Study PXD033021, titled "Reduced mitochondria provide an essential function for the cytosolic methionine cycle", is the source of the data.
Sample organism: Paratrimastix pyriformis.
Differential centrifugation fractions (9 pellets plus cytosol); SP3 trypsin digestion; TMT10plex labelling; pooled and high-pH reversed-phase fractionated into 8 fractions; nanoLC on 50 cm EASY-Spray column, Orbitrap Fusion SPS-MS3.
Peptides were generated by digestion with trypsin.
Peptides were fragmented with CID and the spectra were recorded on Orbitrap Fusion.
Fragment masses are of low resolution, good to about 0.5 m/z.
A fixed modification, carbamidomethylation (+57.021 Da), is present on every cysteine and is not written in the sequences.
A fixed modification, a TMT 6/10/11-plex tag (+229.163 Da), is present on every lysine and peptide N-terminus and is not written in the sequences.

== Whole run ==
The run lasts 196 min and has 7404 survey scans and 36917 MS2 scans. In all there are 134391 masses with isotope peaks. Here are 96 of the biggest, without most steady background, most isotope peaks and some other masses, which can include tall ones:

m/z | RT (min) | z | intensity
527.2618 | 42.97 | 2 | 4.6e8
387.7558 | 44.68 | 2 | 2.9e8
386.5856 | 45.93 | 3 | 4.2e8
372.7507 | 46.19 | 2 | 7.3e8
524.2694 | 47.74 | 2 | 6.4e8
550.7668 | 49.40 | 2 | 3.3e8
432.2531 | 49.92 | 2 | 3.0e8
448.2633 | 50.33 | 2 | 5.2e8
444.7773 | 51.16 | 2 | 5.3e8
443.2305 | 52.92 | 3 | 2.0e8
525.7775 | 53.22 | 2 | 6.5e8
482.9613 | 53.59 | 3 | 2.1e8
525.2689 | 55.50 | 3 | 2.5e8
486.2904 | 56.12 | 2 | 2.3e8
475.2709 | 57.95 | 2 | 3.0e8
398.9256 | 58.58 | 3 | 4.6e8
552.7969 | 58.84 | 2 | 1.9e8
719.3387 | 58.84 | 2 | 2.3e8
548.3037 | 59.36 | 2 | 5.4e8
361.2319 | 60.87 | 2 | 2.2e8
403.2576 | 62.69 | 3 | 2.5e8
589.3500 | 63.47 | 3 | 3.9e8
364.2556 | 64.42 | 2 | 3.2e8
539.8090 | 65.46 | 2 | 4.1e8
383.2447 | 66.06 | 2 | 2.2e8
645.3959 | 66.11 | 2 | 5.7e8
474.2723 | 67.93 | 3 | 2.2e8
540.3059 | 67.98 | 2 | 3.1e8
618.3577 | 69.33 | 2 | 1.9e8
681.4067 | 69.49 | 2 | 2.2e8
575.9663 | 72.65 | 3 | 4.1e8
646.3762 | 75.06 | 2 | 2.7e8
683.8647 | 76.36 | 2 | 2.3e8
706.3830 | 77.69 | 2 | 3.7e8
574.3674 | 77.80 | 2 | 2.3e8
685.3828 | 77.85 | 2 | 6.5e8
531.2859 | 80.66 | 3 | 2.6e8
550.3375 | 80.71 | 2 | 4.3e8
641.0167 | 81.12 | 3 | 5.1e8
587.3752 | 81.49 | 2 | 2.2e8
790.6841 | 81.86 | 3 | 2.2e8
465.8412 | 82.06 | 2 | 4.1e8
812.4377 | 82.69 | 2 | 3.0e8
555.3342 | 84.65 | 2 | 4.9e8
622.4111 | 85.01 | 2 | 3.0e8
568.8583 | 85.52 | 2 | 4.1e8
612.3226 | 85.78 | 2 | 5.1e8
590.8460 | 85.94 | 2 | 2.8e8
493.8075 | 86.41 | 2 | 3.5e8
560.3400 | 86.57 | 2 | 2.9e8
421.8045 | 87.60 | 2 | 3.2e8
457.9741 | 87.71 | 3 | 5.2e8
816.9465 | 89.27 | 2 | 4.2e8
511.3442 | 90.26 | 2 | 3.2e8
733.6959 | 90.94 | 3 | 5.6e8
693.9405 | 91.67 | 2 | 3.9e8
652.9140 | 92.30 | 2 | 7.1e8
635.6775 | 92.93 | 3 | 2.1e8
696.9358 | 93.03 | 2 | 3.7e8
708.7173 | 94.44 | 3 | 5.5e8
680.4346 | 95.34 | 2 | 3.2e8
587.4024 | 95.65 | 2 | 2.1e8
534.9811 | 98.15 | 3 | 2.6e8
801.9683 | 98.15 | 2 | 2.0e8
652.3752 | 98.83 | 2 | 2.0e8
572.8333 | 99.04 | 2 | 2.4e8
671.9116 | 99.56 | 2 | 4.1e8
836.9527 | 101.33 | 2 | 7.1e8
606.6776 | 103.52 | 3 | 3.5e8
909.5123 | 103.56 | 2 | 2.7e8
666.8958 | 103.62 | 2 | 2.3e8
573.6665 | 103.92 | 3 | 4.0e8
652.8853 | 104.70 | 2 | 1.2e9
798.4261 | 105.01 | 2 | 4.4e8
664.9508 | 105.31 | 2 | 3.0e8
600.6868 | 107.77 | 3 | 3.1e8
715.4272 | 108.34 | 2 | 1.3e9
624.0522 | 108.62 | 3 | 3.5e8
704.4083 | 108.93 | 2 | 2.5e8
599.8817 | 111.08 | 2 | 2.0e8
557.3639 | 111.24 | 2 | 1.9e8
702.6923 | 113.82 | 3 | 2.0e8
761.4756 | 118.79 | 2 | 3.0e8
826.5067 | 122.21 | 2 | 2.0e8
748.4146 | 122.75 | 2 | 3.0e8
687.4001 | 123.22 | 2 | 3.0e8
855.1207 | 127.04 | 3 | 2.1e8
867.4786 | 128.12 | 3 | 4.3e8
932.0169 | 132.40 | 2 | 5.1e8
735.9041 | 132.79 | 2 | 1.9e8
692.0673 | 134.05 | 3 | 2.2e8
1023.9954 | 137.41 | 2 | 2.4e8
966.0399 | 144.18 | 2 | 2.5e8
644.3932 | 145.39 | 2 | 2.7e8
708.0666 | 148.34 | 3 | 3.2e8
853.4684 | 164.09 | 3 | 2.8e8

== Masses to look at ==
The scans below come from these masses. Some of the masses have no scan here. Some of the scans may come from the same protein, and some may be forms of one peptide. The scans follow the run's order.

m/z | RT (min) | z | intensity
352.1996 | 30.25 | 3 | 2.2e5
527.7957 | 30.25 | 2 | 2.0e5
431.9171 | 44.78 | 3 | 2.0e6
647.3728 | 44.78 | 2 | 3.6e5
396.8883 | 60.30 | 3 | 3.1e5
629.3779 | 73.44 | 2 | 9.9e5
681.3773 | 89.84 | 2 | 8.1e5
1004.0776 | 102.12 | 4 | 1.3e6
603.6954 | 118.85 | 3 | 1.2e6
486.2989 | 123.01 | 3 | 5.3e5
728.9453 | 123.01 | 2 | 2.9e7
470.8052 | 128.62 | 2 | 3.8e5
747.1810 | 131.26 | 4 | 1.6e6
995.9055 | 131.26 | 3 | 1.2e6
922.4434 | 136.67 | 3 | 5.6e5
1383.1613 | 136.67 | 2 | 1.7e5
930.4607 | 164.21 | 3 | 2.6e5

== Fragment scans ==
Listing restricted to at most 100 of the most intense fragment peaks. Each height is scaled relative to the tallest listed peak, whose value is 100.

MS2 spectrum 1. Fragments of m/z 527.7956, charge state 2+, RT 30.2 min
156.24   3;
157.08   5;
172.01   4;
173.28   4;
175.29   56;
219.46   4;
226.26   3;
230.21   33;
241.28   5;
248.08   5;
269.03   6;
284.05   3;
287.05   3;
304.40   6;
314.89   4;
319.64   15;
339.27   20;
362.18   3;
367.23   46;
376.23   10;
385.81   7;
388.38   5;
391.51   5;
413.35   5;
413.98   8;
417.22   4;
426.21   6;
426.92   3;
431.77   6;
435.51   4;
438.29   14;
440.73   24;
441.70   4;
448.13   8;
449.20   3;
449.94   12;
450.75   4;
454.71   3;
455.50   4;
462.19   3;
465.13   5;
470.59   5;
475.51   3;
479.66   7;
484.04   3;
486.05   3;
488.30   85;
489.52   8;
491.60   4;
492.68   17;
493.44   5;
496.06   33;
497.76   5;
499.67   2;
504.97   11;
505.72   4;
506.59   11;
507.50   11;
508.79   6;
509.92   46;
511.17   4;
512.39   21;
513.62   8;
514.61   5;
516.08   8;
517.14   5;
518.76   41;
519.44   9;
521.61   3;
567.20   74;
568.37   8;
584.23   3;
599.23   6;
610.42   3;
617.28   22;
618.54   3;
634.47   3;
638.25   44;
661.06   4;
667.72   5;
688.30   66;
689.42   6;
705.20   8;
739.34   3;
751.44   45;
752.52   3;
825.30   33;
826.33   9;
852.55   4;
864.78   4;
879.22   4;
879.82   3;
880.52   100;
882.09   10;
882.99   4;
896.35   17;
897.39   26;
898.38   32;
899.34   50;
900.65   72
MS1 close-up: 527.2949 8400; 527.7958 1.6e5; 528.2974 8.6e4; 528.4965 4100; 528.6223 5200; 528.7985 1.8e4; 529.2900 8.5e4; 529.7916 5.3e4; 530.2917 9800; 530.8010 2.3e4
Proposed peptide: HAEALER
How sure: 99%
Fragment assignments: y1 at 175.29 | y3 at 417.22 | y4 at 488.30 | y5 at 617.28 | y6 at 688.30 | b1 at 367.23 | b2 at 438.29 | b3 at 567.20 | b4 at 638.25 | b4^2 at 319.64 | b5 at 751.44 | b5^2 at 376.23 | b6 at 880.52 | b6^2 at 440.73 | a1 at 339.27 | precursor-H2O^2 at 518.76 | b3+i at 568.37 | y6+i at 689.42 | b5+i at 752.52

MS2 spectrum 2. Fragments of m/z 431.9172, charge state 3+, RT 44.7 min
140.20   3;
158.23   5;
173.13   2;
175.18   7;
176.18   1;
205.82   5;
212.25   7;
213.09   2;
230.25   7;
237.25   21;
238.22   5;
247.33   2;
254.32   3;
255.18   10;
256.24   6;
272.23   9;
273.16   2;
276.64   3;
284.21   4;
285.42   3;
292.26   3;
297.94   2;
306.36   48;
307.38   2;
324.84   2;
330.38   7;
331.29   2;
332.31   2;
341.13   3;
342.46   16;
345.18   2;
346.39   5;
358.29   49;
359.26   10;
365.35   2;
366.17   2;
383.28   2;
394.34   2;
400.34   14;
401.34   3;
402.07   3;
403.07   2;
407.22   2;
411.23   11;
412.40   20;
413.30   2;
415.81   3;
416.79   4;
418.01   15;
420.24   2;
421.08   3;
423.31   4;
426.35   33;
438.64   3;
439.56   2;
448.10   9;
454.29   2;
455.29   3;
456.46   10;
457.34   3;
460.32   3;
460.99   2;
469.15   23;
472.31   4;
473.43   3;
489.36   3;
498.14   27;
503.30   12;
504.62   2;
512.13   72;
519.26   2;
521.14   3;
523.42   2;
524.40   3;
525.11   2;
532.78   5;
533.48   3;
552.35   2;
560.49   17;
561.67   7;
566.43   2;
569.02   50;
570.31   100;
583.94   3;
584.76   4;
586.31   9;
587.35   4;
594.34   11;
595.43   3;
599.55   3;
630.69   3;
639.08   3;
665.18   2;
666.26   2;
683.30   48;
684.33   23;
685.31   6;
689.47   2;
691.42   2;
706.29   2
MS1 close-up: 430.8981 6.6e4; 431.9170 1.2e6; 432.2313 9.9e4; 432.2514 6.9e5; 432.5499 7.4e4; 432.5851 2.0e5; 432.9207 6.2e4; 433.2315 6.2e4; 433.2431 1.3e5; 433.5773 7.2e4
Proposed peptide: QPRPWQPR
How sure: 95%
Fragment assignments: y1 at 175.18 | y2 at 272.23 | y3 at 400.34 | y4 at 586.31 | y5 at 683.30 | y5^2 at 342.46 | y7^2 at 469.15 | b1 at 358.29 | b2 at 455.29 | b3^2 at 306.36 | b5^2 at 448.10 | b6^2 at 512.13 | b7^2 at 560.49 | y2-NH3 at 255.18 | b3-NH3 at 594.34 | precursor-H2O^3 at 426.35 | b1+i at 359.26 | y3+i at 401.34 | y4+i at 587.35 | b3-NH3+i at 595.43 | y5+i at 684.33

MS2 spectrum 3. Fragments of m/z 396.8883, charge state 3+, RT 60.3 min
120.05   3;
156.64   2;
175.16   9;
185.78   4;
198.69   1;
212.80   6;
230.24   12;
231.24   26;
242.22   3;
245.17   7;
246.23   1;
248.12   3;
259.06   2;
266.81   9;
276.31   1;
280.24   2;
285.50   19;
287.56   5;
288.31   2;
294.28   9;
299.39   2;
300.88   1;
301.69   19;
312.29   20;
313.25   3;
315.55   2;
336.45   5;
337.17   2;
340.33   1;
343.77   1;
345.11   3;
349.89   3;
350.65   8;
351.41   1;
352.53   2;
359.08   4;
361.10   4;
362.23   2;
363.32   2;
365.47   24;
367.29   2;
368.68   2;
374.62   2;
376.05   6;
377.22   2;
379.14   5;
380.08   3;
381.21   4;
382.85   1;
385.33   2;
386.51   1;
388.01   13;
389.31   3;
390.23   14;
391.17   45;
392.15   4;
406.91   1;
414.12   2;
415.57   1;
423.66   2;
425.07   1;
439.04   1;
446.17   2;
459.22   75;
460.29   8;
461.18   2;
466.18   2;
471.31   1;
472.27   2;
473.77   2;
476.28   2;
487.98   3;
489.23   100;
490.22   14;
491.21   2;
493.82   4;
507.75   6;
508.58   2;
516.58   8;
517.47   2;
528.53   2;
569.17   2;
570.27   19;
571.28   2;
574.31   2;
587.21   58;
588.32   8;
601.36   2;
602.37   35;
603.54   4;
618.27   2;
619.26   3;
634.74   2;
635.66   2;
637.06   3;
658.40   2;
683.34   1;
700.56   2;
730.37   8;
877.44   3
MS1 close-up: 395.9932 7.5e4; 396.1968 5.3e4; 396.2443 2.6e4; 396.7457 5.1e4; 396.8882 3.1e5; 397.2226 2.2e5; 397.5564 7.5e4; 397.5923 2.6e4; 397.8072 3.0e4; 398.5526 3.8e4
Proposed peptide: CVLQFHR
How sure: 99%
Fragment assignments: y1 at 175.16 | y2 at 312.29 | y3 at 459.22 | y3^2 at 230.24 | y4 at 587.21 | y4^2 at 294.28 | y5^2 at 350.65 | b1 at 390.23 | b2 at 489.23 | b3 at 602.37 | b3^2 at 301.69 | b4 at 730.37 | b5 at 877.44 | b6^2 at 507.75 | y4-NH3 at 570.27 | precursor-H2O^3 at 391.17 | imm(F) at 120.05 | y3+i at 460.29 | b2+i at 490.22 | y4-NH3+i at 571.28 | y4+i at 588.32 | b3+i at 603.54

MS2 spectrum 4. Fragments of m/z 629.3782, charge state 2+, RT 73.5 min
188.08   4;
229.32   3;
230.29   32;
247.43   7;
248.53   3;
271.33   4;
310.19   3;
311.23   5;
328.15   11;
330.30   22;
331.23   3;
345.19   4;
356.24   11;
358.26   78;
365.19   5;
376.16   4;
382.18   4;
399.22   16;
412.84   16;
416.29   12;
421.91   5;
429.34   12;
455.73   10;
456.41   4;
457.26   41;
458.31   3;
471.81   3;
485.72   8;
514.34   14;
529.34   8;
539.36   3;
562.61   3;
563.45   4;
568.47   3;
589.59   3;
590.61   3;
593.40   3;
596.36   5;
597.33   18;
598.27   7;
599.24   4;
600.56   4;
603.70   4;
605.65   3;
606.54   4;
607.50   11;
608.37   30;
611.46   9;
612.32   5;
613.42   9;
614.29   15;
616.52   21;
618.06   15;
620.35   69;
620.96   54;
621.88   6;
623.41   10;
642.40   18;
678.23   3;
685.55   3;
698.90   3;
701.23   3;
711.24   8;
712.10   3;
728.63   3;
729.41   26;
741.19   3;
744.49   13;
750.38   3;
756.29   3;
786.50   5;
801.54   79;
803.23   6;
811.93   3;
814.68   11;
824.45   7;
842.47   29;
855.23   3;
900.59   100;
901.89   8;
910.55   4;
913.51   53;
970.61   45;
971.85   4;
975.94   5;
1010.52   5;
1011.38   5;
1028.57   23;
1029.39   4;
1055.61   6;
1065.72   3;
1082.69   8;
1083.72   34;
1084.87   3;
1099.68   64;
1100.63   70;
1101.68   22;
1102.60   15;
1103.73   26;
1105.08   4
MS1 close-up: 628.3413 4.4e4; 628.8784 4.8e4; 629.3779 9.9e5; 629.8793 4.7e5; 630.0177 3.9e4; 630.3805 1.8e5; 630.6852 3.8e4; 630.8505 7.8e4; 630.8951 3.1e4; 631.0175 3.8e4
Proposed peptide: QVGQSLAGLR
How sure: 99%
Fragment assignments: y3 at 345.19 | y4 at 416.29 | y5 at 529.34 | y6 at 616.52 | y7 at 744.49 | y8 at 801.54 | y9 at 900.59 | b1 at 358.26 | b2 at 457.26 | b3 at 514.34 | b4 at 642.40 | b5 at 729.41 | b6 at 842.47 | b7 at 913.51 | b8 at 970.61 | b9 at 1083.72 | y3-NH3 at 328.15 | y4-NH3 at 399.22 | b6-H2O at 824.45 | b9-H2O at 1065.72 | a1 at 330.30 | a2 at 429.34 | precursor-H2O^2 at 620.35 | b2+i at 458.31 | b9+i at 1084.87

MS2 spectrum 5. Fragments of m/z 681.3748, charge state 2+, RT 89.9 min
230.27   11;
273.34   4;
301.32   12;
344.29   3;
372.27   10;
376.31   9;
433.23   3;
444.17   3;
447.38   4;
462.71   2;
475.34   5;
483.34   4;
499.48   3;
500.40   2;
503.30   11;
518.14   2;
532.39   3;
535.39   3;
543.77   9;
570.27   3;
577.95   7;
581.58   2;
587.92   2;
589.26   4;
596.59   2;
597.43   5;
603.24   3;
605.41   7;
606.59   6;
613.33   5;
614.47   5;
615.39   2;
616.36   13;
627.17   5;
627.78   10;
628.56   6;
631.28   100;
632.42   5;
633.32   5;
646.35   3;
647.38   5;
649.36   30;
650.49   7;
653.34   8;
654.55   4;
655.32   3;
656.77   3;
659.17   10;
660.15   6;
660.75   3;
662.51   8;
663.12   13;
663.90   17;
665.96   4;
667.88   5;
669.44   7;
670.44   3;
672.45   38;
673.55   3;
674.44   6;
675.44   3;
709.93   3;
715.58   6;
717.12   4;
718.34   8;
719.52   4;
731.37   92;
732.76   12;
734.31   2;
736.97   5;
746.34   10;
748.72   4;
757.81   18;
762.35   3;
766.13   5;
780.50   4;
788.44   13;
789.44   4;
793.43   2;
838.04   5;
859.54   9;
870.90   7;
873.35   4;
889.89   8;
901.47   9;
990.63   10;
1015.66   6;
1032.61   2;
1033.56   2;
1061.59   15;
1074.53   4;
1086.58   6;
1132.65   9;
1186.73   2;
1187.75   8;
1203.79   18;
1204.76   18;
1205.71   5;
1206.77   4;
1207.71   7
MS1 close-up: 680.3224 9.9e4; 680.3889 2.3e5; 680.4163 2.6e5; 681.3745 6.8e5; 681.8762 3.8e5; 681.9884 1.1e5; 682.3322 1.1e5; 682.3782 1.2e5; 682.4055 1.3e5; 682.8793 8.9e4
Proposed peptide: AAMLDGLNATR
How sure: 99%
Fragment assignments: y6 at 631.28 | y7 at 746.34 | y8 at 859.54 | y9 at 990.63 | y10 at 1061.59 | b1 at 301.32 | b2 at 372.27 | b3 at 503.30 | b4 at 616.36 | b5 at 731.37 | b6 at 788.44 | b7 at 901.47 | b8 at 1015.66 | b9 at 1086.58 | b10 at 1187.75 | y6-H2O at 613.33 | a2 at 344.29 | a3 at 475.34 | precursor-H2O^2 at 672.45 | y6+i at 632.42 | b6+i at 789.44

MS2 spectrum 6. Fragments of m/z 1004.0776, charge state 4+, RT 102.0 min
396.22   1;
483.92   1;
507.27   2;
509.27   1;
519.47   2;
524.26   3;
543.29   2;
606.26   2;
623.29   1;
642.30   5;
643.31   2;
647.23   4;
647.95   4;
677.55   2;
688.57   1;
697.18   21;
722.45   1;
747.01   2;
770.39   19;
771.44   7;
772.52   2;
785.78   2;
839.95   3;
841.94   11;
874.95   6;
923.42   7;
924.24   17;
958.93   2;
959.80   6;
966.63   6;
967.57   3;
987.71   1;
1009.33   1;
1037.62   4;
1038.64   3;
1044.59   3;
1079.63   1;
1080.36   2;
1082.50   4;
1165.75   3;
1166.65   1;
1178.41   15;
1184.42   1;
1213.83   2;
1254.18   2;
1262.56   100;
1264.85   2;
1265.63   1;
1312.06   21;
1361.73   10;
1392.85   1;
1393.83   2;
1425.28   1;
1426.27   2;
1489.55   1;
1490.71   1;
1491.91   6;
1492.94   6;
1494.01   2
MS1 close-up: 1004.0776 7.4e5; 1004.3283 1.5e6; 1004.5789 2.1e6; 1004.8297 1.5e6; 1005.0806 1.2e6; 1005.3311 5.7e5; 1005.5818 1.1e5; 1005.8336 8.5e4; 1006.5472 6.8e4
Proposed peptide: QNAVQPVAQQVVPAPVAAVAPAPAPAAPVAPAGRPPRPR
How sure: 90%
Fragment assignments: y19^2 at 923.42 | y27^3 at 841.94 | b3 at 543.29 | b4 at 642.30 | b5 at 770.39 | b7 at 966.63 | b8 at 1037.62 | b9 at 1165.75 | b11^2 at 697.18 | y4-H2O at 507.27 | y15-NH3 at 1492.94 | b4+i at 643.31 | b5+i at 771.44 | b7+i at 967.57 | b8+i at 1038.64 | b9+i at 1166.65 | y15-NH3+i at 1494.01

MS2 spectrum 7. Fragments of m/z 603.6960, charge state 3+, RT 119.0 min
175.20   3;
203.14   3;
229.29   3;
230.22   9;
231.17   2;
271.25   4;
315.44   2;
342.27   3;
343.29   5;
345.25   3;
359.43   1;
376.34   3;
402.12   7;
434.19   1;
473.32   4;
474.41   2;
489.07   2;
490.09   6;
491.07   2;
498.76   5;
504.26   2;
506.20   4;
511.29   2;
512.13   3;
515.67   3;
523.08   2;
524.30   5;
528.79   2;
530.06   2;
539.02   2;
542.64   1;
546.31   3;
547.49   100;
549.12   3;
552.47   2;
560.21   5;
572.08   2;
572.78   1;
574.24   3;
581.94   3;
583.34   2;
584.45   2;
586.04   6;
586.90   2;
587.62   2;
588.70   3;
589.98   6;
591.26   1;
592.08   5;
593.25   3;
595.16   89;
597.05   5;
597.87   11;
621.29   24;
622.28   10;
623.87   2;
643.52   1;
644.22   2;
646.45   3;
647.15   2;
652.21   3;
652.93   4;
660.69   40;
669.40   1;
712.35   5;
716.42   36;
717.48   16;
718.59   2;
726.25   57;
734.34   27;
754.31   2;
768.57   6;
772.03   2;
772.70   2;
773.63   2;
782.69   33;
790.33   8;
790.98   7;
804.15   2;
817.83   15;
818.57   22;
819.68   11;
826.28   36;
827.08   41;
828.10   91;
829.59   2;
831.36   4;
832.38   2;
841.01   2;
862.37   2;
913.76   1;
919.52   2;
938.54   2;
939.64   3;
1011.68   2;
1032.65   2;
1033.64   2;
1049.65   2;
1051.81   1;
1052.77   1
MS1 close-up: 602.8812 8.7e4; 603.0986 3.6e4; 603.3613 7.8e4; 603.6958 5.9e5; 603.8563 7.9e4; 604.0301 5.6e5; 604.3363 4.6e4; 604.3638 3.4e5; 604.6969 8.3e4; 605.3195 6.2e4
Proposed peptide: LYDKDLLMLAR
How sure: 99%
Fragment assignments: y1 at 175.20 | y6 at 716.42 | y7 at 831.36 | y8^2 at 595.16 | y10^2 at 734.34 | b1 at 343.29 | b2 at 506.20 | b3 at 621.29 | b5^2 at 547.49 | b7^2 at 660.69 | b8^2 at 726.25 | b9^2 at 782.69 | b10^2 at 817.83 | precursor-H2O^3 at 597.87 | b3+i at 622.28 | y6+i at 717.48 | y7+i at 832.38

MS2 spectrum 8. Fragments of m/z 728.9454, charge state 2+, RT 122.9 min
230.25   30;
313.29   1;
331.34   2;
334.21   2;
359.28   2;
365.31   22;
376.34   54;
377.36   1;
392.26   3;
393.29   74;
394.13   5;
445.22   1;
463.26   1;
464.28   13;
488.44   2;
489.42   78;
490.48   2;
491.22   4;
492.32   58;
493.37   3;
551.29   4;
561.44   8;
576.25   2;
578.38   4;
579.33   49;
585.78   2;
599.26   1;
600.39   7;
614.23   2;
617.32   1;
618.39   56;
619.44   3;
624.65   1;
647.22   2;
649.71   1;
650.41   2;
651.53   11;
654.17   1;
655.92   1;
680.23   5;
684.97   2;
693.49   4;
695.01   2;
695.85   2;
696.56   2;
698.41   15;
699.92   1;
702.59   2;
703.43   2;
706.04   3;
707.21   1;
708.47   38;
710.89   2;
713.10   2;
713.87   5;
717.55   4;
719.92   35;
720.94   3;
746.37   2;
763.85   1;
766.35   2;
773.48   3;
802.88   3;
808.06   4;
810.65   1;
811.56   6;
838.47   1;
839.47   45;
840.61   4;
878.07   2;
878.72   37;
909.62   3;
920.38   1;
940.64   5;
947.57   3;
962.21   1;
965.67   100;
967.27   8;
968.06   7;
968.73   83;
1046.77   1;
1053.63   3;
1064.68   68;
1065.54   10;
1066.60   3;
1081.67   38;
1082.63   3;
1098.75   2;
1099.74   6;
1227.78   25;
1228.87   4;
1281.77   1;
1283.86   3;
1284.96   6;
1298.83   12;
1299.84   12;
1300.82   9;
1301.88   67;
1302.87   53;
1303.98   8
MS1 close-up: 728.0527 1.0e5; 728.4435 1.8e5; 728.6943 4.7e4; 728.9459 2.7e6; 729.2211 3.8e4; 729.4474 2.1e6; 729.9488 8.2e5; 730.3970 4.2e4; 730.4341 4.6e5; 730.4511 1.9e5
Proposed peptide: YVSFIEIK
How sure: 99%
Fragment assignments: y1 at 376.34 | y2 at 489.42 | y3 at 618.39 | y5 at 878.72 | y6 at 965.67 | y7 at 1064.68 | b1 at 393.29 | b2 at 492.32 | b3 at 579.33 | b5 at 839.47 | b7 at 1081.67 | y1-NH3 at 359.28 | y3-H2O at 600.39 | y6-H2O at 947.57 | b3-H2O at 561.44 | b4-H2O at 708.47 | a1 at 365.31 | a2 at 464.28 | a3 at 551.29 | a4 at 698.41 | a5 at 811.56 | a6 at 940.64 | a7 at 1053.63 | precursor-H2O^2 at 719.92 | y1+i at 377.36 | b1+i at 394.13 | y2+i at 490.48 | b2+i at 493.37 | y3+i at 619.44 | b5+i at 840.61 | y7+i at 1065.54 | b7+i at 1082.63

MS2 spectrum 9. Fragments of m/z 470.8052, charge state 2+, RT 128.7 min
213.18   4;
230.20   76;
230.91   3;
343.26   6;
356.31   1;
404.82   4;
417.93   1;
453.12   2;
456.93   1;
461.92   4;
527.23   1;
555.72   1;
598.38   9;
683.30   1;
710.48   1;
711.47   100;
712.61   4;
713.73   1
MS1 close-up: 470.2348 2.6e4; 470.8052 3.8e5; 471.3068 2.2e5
Proposed peptide: LLAALPN
How sure: 50%
Not ruled out: ILAAIPN, probability 50%
Fragment assignments for the leading candidate: y2 at 230.20 | b5 at 711.47 | y2-NH3 at 213.18 | y6 or b4 at 598.38 | precursor-H2O^2 at 461.92 | b5+i at 712.61

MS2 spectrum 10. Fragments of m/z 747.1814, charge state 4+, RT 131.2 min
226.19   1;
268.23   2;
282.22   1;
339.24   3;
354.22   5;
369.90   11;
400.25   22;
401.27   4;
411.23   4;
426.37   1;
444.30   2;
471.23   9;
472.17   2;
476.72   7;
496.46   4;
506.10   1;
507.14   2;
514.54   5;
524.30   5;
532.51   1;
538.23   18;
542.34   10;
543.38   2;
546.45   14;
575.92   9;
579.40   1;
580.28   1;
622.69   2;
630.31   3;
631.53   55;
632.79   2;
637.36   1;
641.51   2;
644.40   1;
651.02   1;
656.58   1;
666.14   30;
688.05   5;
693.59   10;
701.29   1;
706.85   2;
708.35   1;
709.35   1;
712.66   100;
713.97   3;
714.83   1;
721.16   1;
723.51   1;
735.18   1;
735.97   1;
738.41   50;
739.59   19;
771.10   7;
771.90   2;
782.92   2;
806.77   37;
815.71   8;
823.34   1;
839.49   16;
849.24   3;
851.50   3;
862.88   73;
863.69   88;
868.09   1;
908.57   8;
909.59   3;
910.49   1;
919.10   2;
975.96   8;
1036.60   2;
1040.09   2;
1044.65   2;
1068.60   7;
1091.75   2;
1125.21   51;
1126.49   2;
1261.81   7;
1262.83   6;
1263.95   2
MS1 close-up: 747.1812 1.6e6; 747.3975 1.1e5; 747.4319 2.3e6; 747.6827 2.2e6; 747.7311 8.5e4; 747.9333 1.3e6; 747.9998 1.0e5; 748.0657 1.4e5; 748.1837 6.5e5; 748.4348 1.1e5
Proposed peptide: GPFLPHGGVPAAPLALPQQGLPVAAPAGR
How sure: 99%
Fragment assignments: y4 at 400.25 | y5 at 471.23 | y6 at 542.34 | y8 at 738.41 | y8^2 at 369.90 | y9 at 851.50 | y10 at 908.57 | y13 at 1261.81 | y13^2 at 631.53 | y14^2 at 688.05 | b9^2 at 546.45 | b11^2 at 630.31 | b12^2 at 666.14 | b15^2 at 806.77 | b16^2 at 862.88 | y6-H2O at 524.30 | y4+i at 401.27 | y5+i at 472.17 | y6+i at 543.38 | y8+i at 739.59 | y10+i at 909.59 | y13+i at 1262.83

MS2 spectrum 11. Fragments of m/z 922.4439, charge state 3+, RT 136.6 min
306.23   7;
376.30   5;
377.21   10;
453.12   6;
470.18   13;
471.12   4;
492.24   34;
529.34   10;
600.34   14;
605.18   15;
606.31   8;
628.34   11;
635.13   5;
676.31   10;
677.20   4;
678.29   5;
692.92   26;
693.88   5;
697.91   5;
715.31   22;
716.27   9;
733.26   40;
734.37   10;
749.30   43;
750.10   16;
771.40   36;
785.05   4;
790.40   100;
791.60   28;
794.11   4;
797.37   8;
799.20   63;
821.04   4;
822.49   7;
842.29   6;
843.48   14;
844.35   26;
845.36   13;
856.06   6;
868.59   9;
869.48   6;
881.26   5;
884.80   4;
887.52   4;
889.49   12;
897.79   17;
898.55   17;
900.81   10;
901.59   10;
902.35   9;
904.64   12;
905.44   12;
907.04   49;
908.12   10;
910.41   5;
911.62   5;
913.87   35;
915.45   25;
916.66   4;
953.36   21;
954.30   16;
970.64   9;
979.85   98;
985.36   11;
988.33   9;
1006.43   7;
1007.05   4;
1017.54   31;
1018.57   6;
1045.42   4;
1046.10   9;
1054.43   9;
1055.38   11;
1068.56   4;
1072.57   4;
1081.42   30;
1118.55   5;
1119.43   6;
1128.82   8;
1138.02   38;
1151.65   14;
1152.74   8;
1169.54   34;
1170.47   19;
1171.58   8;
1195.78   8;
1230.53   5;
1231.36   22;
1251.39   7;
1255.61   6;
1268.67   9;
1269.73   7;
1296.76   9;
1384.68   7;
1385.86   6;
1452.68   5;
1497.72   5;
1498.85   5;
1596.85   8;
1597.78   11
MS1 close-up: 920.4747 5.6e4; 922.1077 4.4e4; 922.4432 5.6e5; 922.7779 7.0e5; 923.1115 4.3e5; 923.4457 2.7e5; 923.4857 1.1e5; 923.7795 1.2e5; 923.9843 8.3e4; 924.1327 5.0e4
Proposed peptide: DAIADEAPNEELVDTYGGALDAMR
How sure: 99%
Fragment assignments: y2 at 306.23 | y3 at 377.21 | y4 at 492.24 | y5 at 605.18 | y6 at 676.31 | y7 at 733.26 | y8 at 790.40 | y9 at 953.36 | y10 at 1054.43 | y11 at 1169.54 | y12 at 1268.67 | b3 at 529.34 | b4 at 600.34 | b5 at 715.31 | b6 at 844.35 | b7 at 915.45 | b10 at 1255.61 | b10^2 at 628.34 | b11 at 1384.68 | b11^2 at 692.92 | b12 at 1497.72 | b12^2 at 749.30 | b13 at 1596.85 | b13^2 at 799.20 | b15^2 at 907.04 | b16^2 at 988.33 | b18^2 at 1045.42 | b19^2 at 1081.42 | b20^2 at 1138.02 | b22^2 at 1230.53 | y16-H2O^2 at 868.59 | y6+i at 677.20 | y7+i at 734.37 | b6+i at 845.36 | y9+i at 954.30 | y11+i at 1170.47 | y12+i at 1269.73 | b11+i at 1385.86 | b12+i at 1498.85

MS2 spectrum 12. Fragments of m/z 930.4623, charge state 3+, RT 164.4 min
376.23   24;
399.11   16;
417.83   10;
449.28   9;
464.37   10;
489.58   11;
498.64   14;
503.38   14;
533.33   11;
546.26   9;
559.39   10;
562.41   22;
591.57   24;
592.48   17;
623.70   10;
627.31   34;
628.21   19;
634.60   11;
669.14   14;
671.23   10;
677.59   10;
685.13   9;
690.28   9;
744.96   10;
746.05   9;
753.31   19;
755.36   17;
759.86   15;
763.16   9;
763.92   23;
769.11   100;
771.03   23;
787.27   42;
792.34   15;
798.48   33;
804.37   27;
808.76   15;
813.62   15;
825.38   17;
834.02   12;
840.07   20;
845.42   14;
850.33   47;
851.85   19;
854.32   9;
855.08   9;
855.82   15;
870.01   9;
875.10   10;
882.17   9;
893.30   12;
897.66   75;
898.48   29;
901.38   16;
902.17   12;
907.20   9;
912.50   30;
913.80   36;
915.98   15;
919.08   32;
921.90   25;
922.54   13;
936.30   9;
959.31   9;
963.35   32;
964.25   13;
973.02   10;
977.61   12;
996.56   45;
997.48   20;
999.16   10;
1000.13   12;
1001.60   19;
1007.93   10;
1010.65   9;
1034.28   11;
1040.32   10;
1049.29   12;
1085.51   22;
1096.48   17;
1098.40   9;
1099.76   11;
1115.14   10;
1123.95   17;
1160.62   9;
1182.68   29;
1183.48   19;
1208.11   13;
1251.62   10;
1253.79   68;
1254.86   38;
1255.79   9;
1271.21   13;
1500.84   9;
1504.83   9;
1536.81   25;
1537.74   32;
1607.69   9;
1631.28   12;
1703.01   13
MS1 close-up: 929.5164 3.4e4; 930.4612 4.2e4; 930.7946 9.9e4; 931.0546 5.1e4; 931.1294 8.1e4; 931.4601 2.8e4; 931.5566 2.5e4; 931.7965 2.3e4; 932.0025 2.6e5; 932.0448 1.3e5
Proposed peptide: NPDLEVVWAPWDDVSCDWK
How sure: 90%
Fragment assignments: y1 at 376.23 | y2 at 562.41 | y3 at 677.59 | y11 at 1607.69 | y11^2 at 804.37 | b5 at 798.48 | b8 at 1182.68 | b9^2 or y8^2 at 627.31 | y10^2 or b11^2 at 769.11 | y12^2 or b6 at 897.66 | b7 or y14^2 at 996.56 | b9 or y8 at 1253.79 | b11 or y10 at 1536.81 | b8+i at 1183.48

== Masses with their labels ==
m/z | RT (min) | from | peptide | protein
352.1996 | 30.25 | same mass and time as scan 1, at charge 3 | HAEALER | Uncharacterized protein (A0ABQ8UAW7)
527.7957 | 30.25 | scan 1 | HAEALER | Uncharacterized protein (A0ABQ8UAW7)
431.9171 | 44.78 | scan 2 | QPRPWQPR | Ribonucleases P/MRP protein subunit RPP25 (A0ABQ8UJH5)
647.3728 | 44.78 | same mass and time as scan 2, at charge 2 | QPRPWQPR | Ribonucleases P/MRP protein subunit RPP25 (A0ABQ8UJH5)
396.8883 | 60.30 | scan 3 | CVLQFHR | Uncharacterized protein (A0ABQ8UMQ0)
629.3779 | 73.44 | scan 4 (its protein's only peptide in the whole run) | QVGQSLAGLR | Rubisco LSMT substrate-binding domain-containing protein (A0ABQ8UNT8) (rests on one peptide)
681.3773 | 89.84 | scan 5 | AAMLDGLNATR | Uncharacterized protein (A0ABQ8UAW7)
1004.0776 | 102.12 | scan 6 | QNAVQPVAQQVVPAPVAAVAPAPAPAAPVAPAGRPPRPR | Ribonucleases P/MRP protein subunit RPP25 (A0ABQ8UJH5)
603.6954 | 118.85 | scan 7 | LYDKDLLMLAR | Uncharacterized protein (A0ABQ8UMQ0)
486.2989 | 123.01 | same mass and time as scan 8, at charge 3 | YVSFIEIK | Ribonucleases P/MRP protein subunit RPP25 (A0ABQ8UJH5)
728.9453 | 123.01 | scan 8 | YVSFIEIK | Ribonucleases P/MRP protein subunit RPP25 (A0ABQ8UJH5)
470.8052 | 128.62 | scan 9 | LLAALPN (I or L uncertain) | O-ureido-D-serine cyclo-ligase (A0ABQ8URQ4)
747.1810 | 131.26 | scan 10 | GPFLPHGGVPAAPLALPQQGLPVAAPAGR | Ribonucleases P/MRP protein subunit RPP25 (A0ABQ8UJH5)
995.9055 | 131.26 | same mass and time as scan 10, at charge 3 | GPFLPHGGVPAAPLALPQQGLPVAAPAGR | Ribonucleases P/MRP protein subunit RPP25 (A0ABQ8UJH5)
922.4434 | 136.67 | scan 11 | DAIADEAPNEELVDTYGGALDAMR | Uncharacterized protein (A0ABQ8UAW7)
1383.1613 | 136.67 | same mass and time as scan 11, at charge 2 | DAIADEAPNEELVDTYGGALDAMR | Uncharacterized protein (A0ABQ8UAW7)
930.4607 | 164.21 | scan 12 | NPDLEVVWAPWDDVSCDWK | O-ureido-D-serine cyclo-ligase (A0ABQ8URQ4)

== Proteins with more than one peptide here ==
- Scans 1, 5 and 11: 3 peptides of Uncharacterized protein (PAPYR_9447, A0ABQ8UAW7). These scans cover residues 148-182 and 225-231 of its 262 residues.
- Scans 2, 6, 8 and 10: 4 peptides of Ribonucleases P/MRP protein subunit RPP25 (PAPYR_6540, A0ABQ8UJH5). These scans cover residues 116-123, 154-200 and 210-238 of its 266 residues.
- Scans 3 and 7: 2 peptides of Uncharacterized protein (PAPYR_3497, A0ABQ8UMQ0). These scans cover residues 6-12 and 282-292 of its 626 residues.
- Scans 9 and 12: 2 peptides of O-ureido-D-serine cyclo-ligase (PAPYR_1461, A0ABQ8URQ4). These scans cover residues 30-48 and 352-358 of its 358 residues.